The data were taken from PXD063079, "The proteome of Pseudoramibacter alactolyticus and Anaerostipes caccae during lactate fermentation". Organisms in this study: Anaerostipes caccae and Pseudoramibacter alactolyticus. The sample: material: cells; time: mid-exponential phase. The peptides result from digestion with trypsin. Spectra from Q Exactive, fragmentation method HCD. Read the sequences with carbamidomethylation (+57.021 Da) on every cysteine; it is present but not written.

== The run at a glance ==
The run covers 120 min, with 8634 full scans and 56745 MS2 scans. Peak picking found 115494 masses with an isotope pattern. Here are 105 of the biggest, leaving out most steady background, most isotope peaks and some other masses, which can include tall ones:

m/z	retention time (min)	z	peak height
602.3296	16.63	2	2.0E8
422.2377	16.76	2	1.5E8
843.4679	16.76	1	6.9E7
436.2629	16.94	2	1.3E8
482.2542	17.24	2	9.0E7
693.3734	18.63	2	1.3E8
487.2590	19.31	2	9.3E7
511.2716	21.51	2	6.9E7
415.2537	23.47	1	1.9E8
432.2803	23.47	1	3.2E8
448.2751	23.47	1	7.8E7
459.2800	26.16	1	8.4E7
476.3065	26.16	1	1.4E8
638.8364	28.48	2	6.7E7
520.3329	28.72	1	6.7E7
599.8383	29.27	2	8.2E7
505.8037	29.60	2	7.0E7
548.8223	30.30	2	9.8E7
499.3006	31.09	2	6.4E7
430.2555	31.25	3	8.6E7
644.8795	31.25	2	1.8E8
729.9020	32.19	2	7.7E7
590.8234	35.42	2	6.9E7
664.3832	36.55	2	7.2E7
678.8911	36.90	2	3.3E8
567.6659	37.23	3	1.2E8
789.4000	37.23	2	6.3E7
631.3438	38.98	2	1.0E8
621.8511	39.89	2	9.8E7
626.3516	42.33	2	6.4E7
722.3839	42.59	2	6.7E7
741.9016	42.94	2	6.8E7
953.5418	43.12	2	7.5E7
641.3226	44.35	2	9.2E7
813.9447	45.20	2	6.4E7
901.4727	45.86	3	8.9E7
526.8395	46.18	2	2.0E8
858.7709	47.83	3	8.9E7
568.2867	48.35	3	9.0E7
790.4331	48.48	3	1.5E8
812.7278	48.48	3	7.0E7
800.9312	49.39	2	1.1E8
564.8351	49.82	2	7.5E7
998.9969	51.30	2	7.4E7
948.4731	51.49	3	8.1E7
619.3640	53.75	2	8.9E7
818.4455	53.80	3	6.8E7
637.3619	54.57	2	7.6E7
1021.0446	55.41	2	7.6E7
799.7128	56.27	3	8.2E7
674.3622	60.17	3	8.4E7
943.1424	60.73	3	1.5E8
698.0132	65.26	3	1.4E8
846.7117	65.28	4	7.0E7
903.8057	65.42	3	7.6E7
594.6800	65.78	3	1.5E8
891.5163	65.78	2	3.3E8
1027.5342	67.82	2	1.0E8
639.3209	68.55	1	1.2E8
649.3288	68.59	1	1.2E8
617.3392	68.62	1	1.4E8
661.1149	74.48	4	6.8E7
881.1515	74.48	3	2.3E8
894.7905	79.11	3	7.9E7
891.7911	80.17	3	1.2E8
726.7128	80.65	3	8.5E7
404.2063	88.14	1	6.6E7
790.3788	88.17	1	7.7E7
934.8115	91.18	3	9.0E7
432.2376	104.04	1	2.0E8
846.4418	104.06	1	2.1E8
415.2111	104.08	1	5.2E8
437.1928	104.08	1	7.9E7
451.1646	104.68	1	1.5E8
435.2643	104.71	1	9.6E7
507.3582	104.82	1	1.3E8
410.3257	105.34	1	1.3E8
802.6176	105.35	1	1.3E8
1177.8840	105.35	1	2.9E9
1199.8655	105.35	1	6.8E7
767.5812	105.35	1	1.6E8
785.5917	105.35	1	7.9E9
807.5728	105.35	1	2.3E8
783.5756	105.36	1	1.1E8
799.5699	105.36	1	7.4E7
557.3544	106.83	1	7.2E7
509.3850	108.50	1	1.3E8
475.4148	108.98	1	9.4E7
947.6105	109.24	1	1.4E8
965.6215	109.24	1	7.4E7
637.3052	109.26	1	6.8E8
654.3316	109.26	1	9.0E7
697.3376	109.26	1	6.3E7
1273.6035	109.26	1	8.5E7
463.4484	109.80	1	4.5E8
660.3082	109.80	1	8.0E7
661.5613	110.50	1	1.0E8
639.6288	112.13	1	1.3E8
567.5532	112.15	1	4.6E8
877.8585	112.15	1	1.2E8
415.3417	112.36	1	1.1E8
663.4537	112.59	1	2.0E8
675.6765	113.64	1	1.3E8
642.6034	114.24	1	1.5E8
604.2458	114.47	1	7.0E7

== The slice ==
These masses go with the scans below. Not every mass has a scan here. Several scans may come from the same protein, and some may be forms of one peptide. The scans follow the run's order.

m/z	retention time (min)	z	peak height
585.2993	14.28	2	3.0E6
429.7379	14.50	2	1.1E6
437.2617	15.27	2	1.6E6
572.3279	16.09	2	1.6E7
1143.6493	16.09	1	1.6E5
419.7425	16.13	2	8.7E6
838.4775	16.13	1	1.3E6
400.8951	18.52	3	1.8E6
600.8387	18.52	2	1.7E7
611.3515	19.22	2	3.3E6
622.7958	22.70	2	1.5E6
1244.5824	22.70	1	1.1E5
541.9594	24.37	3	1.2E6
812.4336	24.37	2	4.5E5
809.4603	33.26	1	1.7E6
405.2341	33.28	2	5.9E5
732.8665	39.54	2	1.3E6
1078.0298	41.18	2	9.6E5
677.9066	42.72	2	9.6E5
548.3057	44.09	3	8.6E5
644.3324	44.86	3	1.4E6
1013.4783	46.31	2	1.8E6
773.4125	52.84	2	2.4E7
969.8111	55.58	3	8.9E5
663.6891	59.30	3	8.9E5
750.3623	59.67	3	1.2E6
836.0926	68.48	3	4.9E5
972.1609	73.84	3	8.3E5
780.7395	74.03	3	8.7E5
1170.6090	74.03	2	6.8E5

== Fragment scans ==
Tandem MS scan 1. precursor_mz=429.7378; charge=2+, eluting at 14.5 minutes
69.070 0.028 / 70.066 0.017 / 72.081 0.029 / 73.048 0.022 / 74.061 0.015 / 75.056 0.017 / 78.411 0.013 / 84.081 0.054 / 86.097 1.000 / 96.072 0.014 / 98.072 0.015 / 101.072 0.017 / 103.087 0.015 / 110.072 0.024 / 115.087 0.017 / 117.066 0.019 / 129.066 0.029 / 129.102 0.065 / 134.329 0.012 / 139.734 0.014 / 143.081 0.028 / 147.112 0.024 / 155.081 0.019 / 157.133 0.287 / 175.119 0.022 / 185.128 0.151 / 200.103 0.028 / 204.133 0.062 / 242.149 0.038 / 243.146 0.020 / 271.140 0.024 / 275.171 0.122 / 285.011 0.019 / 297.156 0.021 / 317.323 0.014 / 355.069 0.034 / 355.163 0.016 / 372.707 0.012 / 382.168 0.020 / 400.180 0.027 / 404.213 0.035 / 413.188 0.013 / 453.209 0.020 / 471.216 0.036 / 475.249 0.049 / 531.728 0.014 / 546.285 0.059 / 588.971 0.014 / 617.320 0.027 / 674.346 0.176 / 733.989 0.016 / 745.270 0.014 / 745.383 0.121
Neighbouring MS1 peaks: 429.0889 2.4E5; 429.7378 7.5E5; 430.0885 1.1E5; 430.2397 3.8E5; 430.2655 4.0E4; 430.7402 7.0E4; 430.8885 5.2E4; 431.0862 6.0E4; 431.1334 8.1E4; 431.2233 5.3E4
Proposed sequence: IAGAAAEAGK (0.99)
What each peak is:
84.08 → immonium K-NH3
86.10 → immonium L/I
101.07 → internal-AG-CO
115.09 → internal-AA-CO
129.07 → internal-AG
129.10 → y1-H2O
143.08 → internal-AA
147.11 → y1
157.13 → a2
185.13 → b2
200.10 → internal-AGA
204.13 → y2
242.15 → b3
271.14 → internal-AGAA
275.17 → y3
404.21 → y4
475.25 → y5
546.29 → y6
617.32 → y7
674.35 → y8
745.38 → y9

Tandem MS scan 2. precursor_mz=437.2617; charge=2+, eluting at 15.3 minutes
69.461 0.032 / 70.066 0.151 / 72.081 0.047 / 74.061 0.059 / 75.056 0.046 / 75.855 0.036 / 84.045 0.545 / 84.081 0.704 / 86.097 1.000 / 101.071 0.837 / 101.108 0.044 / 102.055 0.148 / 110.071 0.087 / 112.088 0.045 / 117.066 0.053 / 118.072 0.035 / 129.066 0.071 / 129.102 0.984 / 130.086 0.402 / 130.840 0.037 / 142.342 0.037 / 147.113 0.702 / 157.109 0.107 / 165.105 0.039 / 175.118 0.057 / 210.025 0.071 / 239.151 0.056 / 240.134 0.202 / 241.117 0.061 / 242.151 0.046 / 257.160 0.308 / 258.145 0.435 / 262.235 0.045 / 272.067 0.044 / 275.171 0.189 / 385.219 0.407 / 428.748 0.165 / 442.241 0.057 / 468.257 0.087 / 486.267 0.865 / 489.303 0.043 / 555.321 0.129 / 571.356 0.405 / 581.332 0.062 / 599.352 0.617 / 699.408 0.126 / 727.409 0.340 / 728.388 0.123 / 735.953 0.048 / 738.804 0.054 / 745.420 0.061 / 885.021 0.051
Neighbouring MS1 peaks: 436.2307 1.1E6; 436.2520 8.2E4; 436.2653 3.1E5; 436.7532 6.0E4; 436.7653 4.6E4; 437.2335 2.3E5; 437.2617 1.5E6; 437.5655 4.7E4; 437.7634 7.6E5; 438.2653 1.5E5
Proposed sequence: RLDTIQK (0.55)
What each peak is:
74.06 → immonium T
84.05 → immonium Q-NH3
84.08 → immonium K-NH3
86.10 → immonium L/I
101.07 → immonium Q
101.11 → immonium K
112.09 → immonium R-NH3
129.10 → y1-H2O
130.09 → y1-NH3
147.11 → y1
242.15 → internal-IQ
257.16 → y2-H2O
258.15 → y2-NH3
275.17 → y2
385.22 → b3
428.75 → prec-NH3²⁺
468.26 → b4-H2O
486.27 → b4
489.30 → y4
571.36 → a5
599.35 → b5
699.41 → y6-H2O
727.41 → b6

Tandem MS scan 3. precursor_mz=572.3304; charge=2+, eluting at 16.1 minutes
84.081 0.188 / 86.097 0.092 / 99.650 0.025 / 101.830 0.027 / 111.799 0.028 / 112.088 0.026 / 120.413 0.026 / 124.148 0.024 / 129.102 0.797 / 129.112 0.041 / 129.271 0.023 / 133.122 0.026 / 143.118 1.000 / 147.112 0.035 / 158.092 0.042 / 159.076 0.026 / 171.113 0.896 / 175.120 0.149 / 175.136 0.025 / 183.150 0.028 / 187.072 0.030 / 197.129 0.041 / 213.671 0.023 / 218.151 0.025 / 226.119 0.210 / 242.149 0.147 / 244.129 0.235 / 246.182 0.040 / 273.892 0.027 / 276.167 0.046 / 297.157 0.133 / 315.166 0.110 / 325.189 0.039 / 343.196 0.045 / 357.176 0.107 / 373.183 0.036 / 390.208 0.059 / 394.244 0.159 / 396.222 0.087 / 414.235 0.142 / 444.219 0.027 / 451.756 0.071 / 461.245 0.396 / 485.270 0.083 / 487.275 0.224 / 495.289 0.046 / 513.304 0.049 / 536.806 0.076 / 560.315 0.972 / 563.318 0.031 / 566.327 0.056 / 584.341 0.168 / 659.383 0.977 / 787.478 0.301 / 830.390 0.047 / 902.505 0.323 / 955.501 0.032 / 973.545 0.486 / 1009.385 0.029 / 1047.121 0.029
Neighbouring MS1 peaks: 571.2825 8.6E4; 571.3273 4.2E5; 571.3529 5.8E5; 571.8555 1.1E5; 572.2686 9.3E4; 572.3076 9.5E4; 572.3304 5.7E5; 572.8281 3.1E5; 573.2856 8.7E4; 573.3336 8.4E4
Proposed sequence: AVADKVVANTR (0.99)
What each peak is:
84.08 → immonium K-NH3
112.09 → immonium R-NH3
129.11 → immonium R
143.12 → a2
158.09 → y1-NH3
159.08 → internal-AD-CO
171.11 → b2
175.12 → y1
187.07 → internal-AD
242.15 → b3
244.13 → internal-DK
276.17 → y2
315.17 → internal-ADK
343.20 → internal-DKV
357.18 → b4
373.18 → y3-NH3
390.21 → y3
394.24 → y7²⁺
414.24 → internal-VADK
444.22 → y4-NH3
451.76 → y8²⁺
461.25 → y4
485.27 → b5
487.28 → y9²⁺
536.81 → y10²⁺
560.32 → y5
563.32 → prec-H2O²⁺
566.33 → b6-H2O
584.34 → b6
659.38 → y6
787.48 → y7
902.51 → y8
973.55 → y9

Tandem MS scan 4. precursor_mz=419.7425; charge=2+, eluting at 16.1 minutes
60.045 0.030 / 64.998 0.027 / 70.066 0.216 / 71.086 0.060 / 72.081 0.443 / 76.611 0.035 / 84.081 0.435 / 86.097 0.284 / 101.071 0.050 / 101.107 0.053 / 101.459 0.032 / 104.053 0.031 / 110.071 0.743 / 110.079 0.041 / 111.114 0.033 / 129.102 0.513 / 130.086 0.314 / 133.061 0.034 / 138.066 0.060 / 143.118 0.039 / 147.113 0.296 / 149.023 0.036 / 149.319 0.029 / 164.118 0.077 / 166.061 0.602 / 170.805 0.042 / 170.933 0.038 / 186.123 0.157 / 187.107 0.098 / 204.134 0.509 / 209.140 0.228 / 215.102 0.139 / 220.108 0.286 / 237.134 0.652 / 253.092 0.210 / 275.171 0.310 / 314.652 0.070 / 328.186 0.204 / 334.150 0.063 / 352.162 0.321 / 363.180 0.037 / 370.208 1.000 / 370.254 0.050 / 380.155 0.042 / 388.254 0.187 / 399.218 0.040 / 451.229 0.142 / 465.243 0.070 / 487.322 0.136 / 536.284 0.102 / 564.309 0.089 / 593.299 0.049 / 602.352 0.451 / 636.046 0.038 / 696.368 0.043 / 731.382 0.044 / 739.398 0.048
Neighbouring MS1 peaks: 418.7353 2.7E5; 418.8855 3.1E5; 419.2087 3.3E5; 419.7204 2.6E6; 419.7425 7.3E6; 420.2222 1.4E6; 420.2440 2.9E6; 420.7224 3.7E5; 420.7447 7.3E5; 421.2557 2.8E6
Proposed sequence: VHDVLAGK (0.99)
What each peak is:
72.08 → immonium V
84.08 → immonium K-NH3
86.10 → immonium L/I
101.11 → immonium K
110.07 → immonium H
129.10 → y1-H2O
130.09 → y1-NH3
147.11 → y1
186.12 → y2-H2O
187.11 → y2-NH3
204.13 → y2
209.14 → a2
215.10 → internal-DV
237.13 → b2
253.09 → internal-HD
275.17 → y3
328.19 → internal-DVL
334.15 → b3-H2O
352.16 → b3
370.21 → y7²⁺
388.25 → y4
451.23 → b4
465.24 → internal-HDVL
487.32 → y5
564.31 → b5
602.35 → y6

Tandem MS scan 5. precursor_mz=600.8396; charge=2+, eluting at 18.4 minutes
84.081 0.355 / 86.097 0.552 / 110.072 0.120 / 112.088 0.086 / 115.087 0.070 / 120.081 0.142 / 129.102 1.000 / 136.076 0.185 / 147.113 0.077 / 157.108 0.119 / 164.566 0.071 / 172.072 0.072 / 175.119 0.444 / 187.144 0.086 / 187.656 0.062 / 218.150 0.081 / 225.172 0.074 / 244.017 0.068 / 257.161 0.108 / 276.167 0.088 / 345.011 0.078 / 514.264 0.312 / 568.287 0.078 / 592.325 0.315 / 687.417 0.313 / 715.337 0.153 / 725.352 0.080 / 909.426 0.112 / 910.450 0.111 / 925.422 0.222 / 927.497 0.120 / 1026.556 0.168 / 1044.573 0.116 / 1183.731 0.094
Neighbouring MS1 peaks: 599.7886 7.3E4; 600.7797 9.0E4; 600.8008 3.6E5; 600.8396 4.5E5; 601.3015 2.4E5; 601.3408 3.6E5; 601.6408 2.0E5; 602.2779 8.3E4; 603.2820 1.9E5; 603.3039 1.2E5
Proposed sequence: RLEDSNVIVR (0.99)
What each peak is:
86.10 → immonium L/I
112.09 → immonium R-NH3
157.11 → y1-H2O
175.12 → y1
257.16 → y2-NH3
514.26 → b4
592.33 → prec-NH3²⁺
687.42 → y6
715.34 → b6
910.45 → b8-NH3
927.50 → b8
1026.56 → b9
1044.57 → y9

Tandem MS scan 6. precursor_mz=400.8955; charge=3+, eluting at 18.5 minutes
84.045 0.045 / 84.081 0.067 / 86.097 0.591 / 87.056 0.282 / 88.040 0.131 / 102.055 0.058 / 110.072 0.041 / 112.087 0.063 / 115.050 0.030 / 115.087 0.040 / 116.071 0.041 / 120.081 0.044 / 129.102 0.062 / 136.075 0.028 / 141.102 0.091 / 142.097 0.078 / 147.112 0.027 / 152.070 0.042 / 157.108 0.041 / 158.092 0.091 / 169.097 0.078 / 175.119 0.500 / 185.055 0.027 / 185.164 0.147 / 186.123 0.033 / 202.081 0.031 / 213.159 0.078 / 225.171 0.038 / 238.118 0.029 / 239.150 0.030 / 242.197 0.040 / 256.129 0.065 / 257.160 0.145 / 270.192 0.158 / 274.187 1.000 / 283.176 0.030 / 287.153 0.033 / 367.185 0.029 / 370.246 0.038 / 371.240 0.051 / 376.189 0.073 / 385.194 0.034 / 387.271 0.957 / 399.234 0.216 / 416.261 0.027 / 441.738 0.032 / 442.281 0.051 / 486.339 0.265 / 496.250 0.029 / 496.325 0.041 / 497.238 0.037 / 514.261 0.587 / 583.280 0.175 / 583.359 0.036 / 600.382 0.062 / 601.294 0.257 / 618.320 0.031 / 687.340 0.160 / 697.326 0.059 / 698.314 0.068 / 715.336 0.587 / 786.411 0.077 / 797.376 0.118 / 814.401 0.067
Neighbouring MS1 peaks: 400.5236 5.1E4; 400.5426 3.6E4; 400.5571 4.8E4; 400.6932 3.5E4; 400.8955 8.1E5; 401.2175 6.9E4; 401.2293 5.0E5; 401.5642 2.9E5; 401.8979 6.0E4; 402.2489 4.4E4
The same neutral mass as scan 5, in a different charge state and at about the same time. Shared peaks include scan 5's b4, b6 and y1.
Proposed sequence: RLEDSNVIVR (0.99)
What each peak is:
84.05 → immonium E-H2O
86.10 → immonium L/I
87.06 → immonium N
88.04 → immonium D
102.06 → immonium E
112.09 → immonium R-NH3
157.11 → y1-H2O
158.09 → y1-NH3
175.12 → y1
185.16 → internal-VI-CO
202.08 → internal-SN
213.16 → internal-VI
242.20 → a2
257.16 → y2-NH3
270.19 → b2
274.19 → y2
370.25 → y3-NH3
371.24 → a3
387.27 → y3
399.23 → b3
486.34 → y4
496.25 → b4-H2O
497.24 → b4-NH3
514.26 → b4
583.28 → b5-H2O
583.36 → y5-NH3
600.38 → y5
601.29 → b5
687.34 → a6
697.33 → b6-H2O
698.31 → b6-NH3
715.34 → b6
786.41 → a7
797.38 → b7-NH3
814.40 → b7

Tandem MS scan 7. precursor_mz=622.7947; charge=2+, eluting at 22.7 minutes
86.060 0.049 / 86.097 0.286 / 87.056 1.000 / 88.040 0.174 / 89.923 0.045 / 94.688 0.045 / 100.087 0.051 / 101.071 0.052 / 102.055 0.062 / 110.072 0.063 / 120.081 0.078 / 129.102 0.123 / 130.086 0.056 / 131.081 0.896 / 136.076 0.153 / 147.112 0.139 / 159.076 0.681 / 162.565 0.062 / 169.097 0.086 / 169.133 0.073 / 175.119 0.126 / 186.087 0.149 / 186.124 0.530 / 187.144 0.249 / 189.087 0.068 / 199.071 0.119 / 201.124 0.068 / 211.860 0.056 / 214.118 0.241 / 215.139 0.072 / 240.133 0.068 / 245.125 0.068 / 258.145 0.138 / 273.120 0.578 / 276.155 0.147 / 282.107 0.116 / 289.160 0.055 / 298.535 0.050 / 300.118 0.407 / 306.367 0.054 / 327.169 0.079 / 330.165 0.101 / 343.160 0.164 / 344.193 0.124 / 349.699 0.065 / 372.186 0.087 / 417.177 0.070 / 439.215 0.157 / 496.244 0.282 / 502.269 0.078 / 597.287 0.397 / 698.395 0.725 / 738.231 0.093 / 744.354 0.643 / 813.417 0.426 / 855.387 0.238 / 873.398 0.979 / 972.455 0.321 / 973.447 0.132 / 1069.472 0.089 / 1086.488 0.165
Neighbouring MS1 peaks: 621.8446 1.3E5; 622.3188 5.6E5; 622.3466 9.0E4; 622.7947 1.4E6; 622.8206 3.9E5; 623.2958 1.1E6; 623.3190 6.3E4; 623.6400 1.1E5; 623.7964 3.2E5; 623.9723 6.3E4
Proposed sequence: SANVEFTGYEK (0.99)
What each peak is:
87.06 → immonium N
102.06 → immonium E
120.08 → immonium F
129.10 → y1-H2O
130.09 → y1-NH3
131.08 → a2
136.08 → immonium Y
147.11 → y1
159.08 → b2
186.09 → internal-AN
186.12 → internal-NV-CO
214.12 → internal-NV
245.13 → a3
258.15 → y2-H2O
273.12 → b3
276.16 → y2
343.16 → internal-NVE
344.19 → a4
372.19 → b4
439.22 → y3
496.24 → y4
597.29 → y5
744.35 → y6
855.39 → y7-H2O
873.40 → y7
972.46 → y8
1069.47 → y9-NH3

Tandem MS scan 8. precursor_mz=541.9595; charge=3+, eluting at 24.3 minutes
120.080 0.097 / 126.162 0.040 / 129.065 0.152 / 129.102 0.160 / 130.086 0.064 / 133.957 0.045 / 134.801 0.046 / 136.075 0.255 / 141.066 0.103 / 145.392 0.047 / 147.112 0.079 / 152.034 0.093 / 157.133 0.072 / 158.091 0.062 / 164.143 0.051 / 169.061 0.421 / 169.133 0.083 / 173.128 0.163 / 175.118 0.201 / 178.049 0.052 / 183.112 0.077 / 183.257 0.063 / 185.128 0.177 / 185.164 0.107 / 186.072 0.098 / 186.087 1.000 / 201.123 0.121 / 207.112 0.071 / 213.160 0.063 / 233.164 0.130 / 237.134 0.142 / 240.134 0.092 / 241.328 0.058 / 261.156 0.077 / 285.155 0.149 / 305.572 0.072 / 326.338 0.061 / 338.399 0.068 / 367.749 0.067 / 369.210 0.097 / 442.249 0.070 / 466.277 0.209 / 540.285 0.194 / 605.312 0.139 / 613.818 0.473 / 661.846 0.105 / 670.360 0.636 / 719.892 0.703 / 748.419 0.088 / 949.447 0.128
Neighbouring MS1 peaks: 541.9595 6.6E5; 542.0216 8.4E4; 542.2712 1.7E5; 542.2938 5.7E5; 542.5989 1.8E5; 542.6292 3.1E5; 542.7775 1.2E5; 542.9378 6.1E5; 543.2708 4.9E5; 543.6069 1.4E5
Proposed sequence: GQVLFINDRDKYR (0.99)
What each peak is:
120.08 → immonium F
136.08 → immonium Y
158.09 → a2
169.06 → b2-NH3
175.12 → y1
185.16 → internal-VL-CO
186.09 → b2
213.16 → internal-VL
285.16 → b3
369.21 → y5²⁺
466.28 → y3
540.29 → y8²⁺
605.31 → y9-NH3²⁺
613.82 → y9²⁺
661.85 → y10-NH3²⁺
670.36 → y10²⁺
719.89 → y11²⁺
949.45 → y7-NH3

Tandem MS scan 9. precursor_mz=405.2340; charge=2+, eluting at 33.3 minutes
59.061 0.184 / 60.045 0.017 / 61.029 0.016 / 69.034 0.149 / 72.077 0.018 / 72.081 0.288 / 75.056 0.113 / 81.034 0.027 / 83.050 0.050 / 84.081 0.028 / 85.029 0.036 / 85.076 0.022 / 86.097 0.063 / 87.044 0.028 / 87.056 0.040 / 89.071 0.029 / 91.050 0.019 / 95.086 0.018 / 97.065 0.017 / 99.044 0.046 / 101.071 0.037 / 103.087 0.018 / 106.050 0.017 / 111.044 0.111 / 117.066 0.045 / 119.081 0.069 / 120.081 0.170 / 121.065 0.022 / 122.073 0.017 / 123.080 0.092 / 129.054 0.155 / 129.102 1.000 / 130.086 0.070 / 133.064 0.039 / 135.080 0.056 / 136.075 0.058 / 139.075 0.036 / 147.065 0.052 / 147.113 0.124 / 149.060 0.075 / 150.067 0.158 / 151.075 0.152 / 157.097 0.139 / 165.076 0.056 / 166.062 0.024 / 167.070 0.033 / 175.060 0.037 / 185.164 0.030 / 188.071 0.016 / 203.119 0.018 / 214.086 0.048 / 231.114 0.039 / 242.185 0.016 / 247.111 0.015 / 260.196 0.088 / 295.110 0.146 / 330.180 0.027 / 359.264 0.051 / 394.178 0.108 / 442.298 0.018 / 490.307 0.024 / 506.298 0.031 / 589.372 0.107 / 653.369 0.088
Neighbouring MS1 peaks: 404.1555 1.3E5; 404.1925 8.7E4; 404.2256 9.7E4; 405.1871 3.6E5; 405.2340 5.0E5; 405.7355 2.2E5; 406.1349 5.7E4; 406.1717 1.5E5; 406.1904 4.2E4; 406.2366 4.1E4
Proposed sequence: GVFM[+15.9949]VIK (0.90)
What each peak is:
72.08 → immonium V
84.08 → immonium K-NH3
86.10 → immonium L/I
120.08 → immonium F
129.10 → a2
130.09 → y1-NH3
147.11 → y1
157.10 → b2
242.19 → y2-H2O
247.11 → internal-M[+15.9949]V
260.20 → y2
295.11 → internal-FM[+15.9949]
359.26 → y3
394.18 → internal-VFM[+15.9949]
506.30 → y4
589.37 → y5-CH4SO
653.37 → y5

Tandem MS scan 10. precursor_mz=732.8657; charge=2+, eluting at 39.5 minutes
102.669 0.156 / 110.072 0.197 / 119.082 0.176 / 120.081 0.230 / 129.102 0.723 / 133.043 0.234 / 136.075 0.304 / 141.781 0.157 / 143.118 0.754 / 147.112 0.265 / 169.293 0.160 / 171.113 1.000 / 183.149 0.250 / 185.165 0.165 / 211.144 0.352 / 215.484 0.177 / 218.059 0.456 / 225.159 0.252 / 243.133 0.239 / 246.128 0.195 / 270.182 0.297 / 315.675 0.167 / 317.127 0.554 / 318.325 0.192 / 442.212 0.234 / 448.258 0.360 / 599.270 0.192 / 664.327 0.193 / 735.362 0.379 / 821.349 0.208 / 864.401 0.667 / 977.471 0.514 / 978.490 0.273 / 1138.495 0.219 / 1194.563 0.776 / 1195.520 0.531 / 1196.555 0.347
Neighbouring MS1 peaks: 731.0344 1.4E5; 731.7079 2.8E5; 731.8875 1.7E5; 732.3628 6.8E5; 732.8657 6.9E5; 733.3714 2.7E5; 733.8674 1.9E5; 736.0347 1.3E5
Proposed sequence: GLVGCIEATDAMVK picked at isotope +1 (0.99)
What each peak is:
129.10 → y1-H2O
133.04 → immonium C(cam)
143.12 → a2
147.11 → y1
171.11 → b2
270.18 → b3
317.13 → internal-VGC
448.26 → y4
664.33 → y6
735.36 → y7
864.40 → y8
1194.56 → y11

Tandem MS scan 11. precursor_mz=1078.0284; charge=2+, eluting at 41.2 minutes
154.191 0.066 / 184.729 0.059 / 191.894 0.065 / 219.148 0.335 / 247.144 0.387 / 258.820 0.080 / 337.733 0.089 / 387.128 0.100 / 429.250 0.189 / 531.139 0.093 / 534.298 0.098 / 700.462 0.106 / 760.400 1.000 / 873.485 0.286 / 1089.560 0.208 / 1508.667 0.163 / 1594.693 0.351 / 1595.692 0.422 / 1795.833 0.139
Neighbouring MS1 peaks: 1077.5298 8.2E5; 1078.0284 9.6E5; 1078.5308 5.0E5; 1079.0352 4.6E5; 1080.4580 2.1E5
Proposed sequence: FVLSLSCEETDIPECVKK picked at isotope +1 (0.90)
What each peak is:
219.15 → a2
247.14 → b2
429.25 → b4-H2O
760.40 → y6
873.49 → y7
1089.56 → y9
1594.69 → y13
1595.69 → y13+i

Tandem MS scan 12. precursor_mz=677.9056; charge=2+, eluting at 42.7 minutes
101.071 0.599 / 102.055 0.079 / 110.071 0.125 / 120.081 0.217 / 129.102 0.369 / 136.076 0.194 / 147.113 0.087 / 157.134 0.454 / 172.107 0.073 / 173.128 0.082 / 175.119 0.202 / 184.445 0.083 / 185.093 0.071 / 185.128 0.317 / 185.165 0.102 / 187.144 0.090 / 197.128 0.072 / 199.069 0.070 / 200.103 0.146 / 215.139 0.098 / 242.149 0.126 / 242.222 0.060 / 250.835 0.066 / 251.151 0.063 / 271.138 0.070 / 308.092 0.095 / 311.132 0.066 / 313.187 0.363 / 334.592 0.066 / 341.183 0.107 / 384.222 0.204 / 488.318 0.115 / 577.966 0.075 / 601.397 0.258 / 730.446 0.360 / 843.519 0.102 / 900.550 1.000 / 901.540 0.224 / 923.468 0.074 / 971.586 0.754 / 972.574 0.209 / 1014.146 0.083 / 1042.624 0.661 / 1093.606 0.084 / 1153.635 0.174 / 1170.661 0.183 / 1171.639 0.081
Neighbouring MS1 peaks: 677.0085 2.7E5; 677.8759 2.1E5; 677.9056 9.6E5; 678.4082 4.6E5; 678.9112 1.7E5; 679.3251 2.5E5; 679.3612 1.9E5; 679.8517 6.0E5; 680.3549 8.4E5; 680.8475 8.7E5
Proposed sequence: ALQAAGLEITVIR (0.99)
What each peak is:
101.07 → immonium Q
102.06 → immonium E
157.13 → a2
172.11 → internal-QA-CO
175.12 → y1
185.13 → b2
187.14 → internal-IT-CO
197.13 → internal-IT-H2O
200.10 → internal-QA
215.14 → internal-IT
242.15 → internal-LQ
271.14 → internal-QAA
313.19 → b3
384.22 → b4
488.32 → y4
601.40 → y5
730.45 → y6
843.52 → y7
900.55 → y8
971.59 → y9
1042.62 → y10

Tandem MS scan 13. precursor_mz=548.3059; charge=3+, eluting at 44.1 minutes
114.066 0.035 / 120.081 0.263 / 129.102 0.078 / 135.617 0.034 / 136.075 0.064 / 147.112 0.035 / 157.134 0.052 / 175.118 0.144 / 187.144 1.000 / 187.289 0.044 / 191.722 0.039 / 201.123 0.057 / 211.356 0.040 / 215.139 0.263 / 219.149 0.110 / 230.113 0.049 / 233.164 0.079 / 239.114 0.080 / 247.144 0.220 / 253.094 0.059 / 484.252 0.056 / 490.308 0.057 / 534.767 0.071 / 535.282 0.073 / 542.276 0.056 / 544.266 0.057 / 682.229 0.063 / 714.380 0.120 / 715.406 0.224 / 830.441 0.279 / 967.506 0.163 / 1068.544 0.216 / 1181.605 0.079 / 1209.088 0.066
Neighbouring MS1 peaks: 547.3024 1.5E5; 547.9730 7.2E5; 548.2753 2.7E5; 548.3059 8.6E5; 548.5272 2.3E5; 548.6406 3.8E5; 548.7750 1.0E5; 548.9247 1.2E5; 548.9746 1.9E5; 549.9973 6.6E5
Proposed sequence: TIVFITHDLNEALR picked at isotope +1 (0.99)
What each peak is:
120.08 → immonium F
175.12 → y1
187.14 → a2
215.14 → b2
219.15 → internal-VF-CO
239.11 → internal-TH
247.14 → internal-VF
253.09 → internal-HD
484.25 → y8²⁺
534.77 → y9²⁺
714.38 → y12²⁺
715.41 → y6
830.44 → y7
967.51 → y8
1068.54 → y9
1181.61 → y10

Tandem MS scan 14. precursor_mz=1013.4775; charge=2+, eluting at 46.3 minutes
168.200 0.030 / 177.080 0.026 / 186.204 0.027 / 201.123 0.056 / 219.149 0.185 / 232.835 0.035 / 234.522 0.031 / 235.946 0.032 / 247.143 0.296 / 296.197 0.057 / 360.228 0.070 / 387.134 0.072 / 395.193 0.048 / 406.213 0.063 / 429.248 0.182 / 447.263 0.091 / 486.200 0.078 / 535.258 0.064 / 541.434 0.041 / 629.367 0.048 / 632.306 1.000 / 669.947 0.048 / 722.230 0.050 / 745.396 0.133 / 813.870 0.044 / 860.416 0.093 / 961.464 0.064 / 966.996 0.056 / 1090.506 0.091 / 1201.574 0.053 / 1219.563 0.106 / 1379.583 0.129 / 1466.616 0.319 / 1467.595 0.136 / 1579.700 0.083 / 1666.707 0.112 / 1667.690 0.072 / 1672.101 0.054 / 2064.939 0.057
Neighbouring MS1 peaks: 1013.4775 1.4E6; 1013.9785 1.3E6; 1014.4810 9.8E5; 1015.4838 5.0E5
Proposed sequence: FVLSLSCEETDIPECVK (0.99)
What each peak is:
201.12 → internal-LS
219.15 → a2
247.14 → b2
360.23 → b3
387.13 → internal-PEC
406.21 → y3
429.25 → b4-H2O
447.26 → b4
486.20 → internal-PECV
535.26 → y4
629.37 → b6-H2O
632.31 → y5
745.40 → y6
860.42 → y7
961.46 → y8
1090.51 → y9
1219.56 → y10
1379.58 → y11
1466.62 → y12
1579.70 → y13
1666.71 → y14

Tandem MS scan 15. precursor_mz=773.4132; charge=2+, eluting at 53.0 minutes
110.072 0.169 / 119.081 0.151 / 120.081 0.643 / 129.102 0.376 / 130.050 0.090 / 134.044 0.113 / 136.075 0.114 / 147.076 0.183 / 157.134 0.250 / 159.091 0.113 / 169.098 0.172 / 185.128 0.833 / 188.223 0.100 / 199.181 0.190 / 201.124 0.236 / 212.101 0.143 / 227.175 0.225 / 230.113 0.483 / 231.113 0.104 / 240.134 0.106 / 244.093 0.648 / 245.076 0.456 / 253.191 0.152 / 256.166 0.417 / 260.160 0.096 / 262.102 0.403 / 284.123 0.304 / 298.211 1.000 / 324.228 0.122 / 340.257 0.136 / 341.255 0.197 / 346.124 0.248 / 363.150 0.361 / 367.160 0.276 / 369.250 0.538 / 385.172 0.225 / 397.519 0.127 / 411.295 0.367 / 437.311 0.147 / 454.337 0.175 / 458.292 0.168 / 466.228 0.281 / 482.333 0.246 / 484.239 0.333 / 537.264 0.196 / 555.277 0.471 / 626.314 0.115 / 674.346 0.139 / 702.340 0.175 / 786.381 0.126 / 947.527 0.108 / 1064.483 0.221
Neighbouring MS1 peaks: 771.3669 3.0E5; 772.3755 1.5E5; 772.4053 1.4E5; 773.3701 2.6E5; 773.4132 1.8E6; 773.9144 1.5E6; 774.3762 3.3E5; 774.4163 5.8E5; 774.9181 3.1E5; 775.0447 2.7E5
Proposed sequence: ALLLAPADTVAFTQD (0.99)
What each peak is:
120.08 → immonium F
134.04 → y1
157.13 → a2
169.10 → internal-AP
185.13 → b2
199.18 → internal-LL-CO
201.12 → internal-TV
212.10 → internal-TQ-H2O
227.18 → internal-LL
230.11 → internal-TQ
240.13 → internal-APA
244.09 → y2-H2O
245.08 → y2-NH3
262.10 → y2
284.12 → internal-PAD
298.21 → b3
340.26 → internal-LLL
346.12 → y3-NH3
363.15 → y3
385.17 → internal-PADT
411.30 → b4
454.34 → a5
482.33 → b5
484.24 → internal-PADTV
555.28 → internal-PADTVA
1064.48 → y10

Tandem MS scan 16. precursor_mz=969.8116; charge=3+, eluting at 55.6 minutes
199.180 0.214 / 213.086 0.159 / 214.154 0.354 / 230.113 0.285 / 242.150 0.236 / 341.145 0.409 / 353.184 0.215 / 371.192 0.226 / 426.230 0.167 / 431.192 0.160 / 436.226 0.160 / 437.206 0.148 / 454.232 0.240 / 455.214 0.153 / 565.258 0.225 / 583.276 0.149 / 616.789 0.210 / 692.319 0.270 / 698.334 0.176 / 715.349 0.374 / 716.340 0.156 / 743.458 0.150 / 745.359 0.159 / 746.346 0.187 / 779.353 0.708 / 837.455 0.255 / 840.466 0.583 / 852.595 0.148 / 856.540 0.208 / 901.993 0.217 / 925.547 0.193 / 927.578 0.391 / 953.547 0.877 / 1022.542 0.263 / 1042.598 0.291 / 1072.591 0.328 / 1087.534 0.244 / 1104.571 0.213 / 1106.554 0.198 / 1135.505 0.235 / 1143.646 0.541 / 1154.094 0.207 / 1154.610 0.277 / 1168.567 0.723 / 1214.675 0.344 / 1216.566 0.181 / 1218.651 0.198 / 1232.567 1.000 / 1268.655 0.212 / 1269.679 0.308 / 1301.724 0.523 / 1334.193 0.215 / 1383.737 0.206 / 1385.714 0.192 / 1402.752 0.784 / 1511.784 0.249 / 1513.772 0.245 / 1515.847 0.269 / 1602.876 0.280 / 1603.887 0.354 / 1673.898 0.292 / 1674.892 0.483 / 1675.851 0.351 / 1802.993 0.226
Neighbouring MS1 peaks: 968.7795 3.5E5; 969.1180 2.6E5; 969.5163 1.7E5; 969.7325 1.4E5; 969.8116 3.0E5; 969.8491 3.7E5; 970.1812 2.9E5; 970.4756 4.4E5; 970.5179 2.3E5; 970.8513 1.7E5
Proposed sequence: ILESFHLLPFADQYPDQLSGGM[+15.9949]QQR picked at isotope +1 (0.90)
What each peak is:
199.18 → a2
341.15 → internal-PDQ
431.19 → internal-PFAD
454.23 → internal-PDQL
616.79 → y11²⁺
692.32 → y6
698.33 → y12²⁺
715.35 → y7-CH4SO
779.35 → y7
840.47 → b7
953.55 → b8
1135.51 → y10
1168.57 → y11-CH4SO
1232.57 → y11
1383.74 → b12
1511.78 → b13

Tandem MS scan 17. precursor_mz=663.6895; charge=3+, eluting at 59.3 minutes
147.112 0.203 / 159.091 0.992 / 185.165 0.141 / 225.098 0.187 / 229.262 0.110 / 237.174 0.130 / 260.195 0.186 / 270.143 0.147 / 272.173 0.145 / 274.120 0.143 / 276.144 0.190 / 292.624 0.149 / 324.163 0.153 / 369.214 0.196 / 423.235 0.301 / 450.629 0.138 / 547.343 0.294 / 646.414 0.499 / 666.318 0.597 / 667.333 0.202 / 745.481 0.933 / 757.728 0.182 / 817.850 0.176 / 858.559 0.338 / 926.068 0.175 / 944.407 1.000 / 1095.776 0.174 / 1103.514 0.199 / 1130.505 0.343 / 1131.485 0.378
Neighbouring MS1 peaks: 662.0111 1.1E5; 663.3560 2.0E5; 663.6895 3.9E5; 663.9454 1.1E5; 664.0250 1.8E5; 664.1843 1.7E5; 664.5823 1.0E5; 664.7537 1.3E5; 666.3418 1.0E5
Proposed sequence: HSVVQDYDWIVVSTVLK picked at isotope +1 (0.99)
What each peak is:
147.11 → y1
159.09 → immonium W
225.10 → b2
260.20 → y2
324.16 → b3
423.24 → b4
547.34 → y5
646.41 → y6
666.32 → b6
745.48 → y7
858.56 → y8
944.41 → b8
1130.51 → b9

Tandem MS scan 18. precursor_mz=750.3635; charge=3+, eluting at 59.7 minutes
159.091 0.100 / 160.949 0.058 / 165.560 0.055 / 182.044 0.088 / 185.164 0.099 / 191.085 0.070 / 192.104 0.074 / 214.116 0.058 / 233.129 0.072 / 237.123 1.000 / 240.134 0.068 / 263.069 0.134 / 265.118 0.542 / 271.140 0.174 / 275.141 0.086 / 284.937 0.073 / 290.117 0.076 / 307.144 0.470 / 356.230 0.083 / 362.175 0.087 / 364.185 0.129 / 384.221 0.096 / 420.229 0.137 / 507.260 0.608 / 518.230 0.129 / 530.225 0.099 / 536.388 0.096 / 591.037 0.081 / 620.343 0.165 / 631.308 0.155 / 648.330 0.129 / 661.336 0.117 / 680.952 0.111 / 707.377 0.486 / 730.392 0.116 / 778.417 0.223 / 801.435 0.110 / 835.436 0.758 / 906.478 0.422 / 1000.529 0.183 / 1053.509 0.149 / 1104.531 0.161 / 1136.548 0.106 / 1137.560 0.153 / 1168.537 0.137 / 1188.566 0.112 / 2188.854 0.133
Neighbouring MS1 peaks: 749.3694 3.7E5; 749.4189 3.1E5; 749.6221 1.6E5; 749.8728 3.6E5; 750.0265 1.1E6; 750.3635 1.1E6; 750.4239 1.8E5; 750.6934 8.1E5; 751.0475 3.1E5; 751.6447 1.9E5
Proposed sequence: TYVGNIMTSLDM[+15.9949]AGASISLCK picked at isotope +1 (0.99)
What each peak is:
237.12 → a2
263.07 → internal-DM[+15.9949]
265.12 → b2
271.14 → internal-VGN
290.12 → y2-NH3
307.14 → y2
364.19 → b3
420.23 → y3
507.26 → y4
518.23 → b5-NH3
620.34 → y5
631.31 → b6-NH3
648.33 → b6
707.38 → y6
778.42 → y7
835.44 → y8
906.48 → y9
1053.51 → y10
1104.53 → y11-CH4SO
1168.54 → y11

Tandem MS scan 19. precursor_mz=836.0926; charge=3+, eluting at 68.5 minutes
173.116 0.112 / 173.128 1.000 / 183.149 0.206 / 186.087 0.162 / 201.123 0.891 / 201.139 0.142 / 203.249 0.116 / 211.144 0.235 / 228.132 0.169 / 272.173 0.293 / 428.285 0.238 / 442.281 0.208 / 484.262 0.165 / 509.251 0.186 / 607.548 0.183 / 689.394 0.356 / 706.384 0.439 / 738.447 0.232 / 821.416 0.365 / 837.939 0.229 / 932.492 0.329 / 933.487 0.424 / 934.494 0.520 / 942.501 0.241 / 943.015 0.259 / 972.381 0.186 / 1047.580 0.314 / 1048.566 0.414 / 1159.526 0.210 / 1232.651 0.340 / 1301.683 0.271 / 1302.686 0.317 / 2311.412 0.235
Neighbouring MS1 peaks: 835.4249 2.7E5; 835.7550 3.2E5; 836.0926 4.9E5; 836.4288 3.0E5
Proposed sequence: EGITSEEDLANLGQILDTYGLPR picked at isotope +2 (0.90)
What each peak is:
272.17 → y2
442.28 → y4
706.38 → y6
821.42 → y7
934.49 → y8
1047.58 → y9
1159.53 → b11
1232.65 → y11

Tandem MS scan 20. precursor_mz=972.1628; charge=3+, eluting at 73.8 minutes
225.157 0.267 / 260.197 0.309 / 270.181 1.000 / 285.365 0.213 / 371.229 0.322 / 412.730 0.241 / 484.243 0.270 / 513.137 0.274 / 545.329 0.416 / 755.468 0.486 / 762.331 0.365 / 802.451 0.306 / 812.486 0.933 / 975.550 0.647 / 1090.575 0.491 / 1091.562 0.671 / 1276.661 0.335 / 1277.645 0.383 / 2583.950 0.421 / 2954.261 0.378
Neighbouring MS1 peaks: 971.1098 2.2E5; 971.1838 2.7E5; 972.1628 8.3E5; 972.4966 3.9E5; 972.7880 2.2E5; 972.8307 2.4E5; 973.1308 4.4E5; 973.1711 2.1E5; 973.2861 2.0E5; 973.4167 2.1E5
Proposed sequence: no reliable match

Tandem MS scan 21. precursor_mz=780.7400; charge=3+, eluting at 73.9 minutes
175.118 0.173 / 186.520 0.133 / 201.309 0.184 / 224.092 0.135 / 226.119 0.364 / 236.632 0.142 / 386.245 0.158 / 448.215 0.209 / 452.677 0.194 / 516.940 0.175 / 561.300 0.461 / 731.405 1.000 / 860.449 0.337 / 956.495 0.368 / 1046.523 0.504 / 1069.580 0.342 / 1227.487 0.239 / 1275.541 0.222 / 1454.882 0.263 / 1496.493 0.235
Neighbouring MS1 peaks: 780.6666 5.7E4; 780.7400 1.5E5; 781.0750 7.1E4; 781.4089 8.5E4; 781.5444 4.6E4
Proposed sequence: VPAPWLYELPQWEGILSADR (0.90)
What each peak is:
175.12 → y1
226.12 → internal-PQ
448.22 → y4
561.30 → y5
731.41 → y7
860.45 → y8
956.50 → b8
1046.52 → y9
1069.58 → b9

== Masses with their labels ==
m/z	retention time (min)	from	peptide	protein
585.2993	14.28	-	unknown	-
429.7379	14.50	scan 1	IAGAAAEAGK	dhaK
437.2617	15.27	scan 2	RLDTIQK (uncertain)	Thymidine kinase (E6MFP4), if the peptide is right
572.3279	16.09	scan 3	AVADKVVANTR	dhaK
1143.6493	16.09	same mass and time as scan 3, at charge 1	AVADKVVANTR	dhaK
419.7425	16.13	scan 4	VHDVLAGK	dhaK
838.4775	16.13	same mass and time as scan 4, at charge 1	VHDVLAGK	dhaK
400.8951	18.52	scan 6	RLEDSNVIVR	dhaK
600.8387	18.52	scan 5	RLEDSNVIVR	dhaK
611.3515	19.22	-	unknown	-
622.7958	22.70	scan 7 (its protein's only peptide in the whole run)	SANVEFTGYEK	BMC domain protein (E6MKE4) (rests on one peptide)
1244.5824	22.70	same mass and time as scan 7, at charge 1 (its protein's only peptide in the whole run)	SANVEFTGYEK	BMC domain protein (E6MKE4) (rests on one peptide)
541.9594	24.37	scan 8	GQVLFINDRDKYR	Thymidine kinase (E6MFP4)
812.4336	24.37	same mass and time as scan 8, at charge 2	GQVLFINDRDKYR	Thymidine kinase (E6MFP4)
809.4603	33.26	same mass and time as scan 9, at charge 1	GVFM[+15.9949]VIK	dhaK
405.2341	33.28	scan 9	GVFM[+15.9949]VIK	dhaK
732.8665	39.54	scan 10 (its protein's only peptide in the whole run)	GLVGCIEATDAMVK picked at isotope +1	BMC domain protein (E6MKE4) (rests on one peptide)
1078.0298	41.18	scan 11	FVLSLSCEETDIPECVKK picked at isotope +1	Thymidine kinase (E6MFP4)
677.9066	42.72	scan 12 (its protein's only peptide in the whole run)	ALQAAGLEITVIR	rpsK (rests on one peptide)
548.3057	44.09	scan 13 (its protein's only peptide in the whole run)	TIVFITHDLNEALR picked at isotope +1	proV (rests on one peptide)
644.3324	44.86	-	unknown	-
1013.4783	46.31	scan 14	FVLSLSCEETDIPECVK	Thymidine kinase (E6MFP4)
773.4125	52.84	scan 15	ALLLAPADTVAFTQD	dhaK
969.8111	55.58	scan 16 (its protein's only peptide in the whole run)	ILESFHLLPFADQYPDQLSGGM[+15.9949]QQR picked at isotope +1	proV (rests on one peptide)
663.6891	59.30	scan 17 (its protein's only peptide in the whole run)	HSVVQDYDWIVVSTVLK picked at isotope +1	murB (rests on one peptide)
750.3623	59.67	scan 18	TYVGNIMTSLDM[+15.9949]AGASISLCK picked at isotope +1	dhaK
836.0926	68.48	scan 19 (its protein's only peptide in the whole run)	EGITSEEDLANLGQILDTYGLPR picked at isotope +2	aroB (rests on one peptide)
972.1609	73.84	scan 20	unknown	-
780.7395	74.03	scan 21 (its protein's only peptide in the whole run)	VPAPWLYELPQWEGILSADR	SEC-C domain-containing protein (E6MI56) (rests on one peptide)
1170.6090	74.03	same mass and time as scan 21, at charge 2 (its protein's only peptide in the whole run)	VPAPWLYELPQWEGILSADR	SEC-C domain-containing protein (E6MI56) (rests on one peptide)

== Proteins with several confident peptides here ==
- Scans 1, 3, 4, 5, 6, 9, 15 and 18: 7 peptides of phosphoenolpyruvate--glycerone phosphotransferase (dhaK, E6MJW8). These scans cover residues 29-38, 98-104, 157-166, 173-183, 275-282, 289-309 and 316-330 of its 330 residues.
- Scans 7 and 10: 2 peptides of BMC domain protein (HMP0721_2480, E6MKE4). These scans cover residues 13-37 of its 91 residues.
- Scans 8, 11 and 14: 3 peptides of Thymidine kinase (HMP0721_0805, E6MFP4). These scans cover residues 30-42 and 117-134 of its 136 residues. Scan 2 may belong here too.
- Scans 13 and 16: 2 peptides of Quaternary amine transport ATP-binding protein (proV, E6MEC4). These scans cover residues 147-171 and 216-229 of its 414 residues.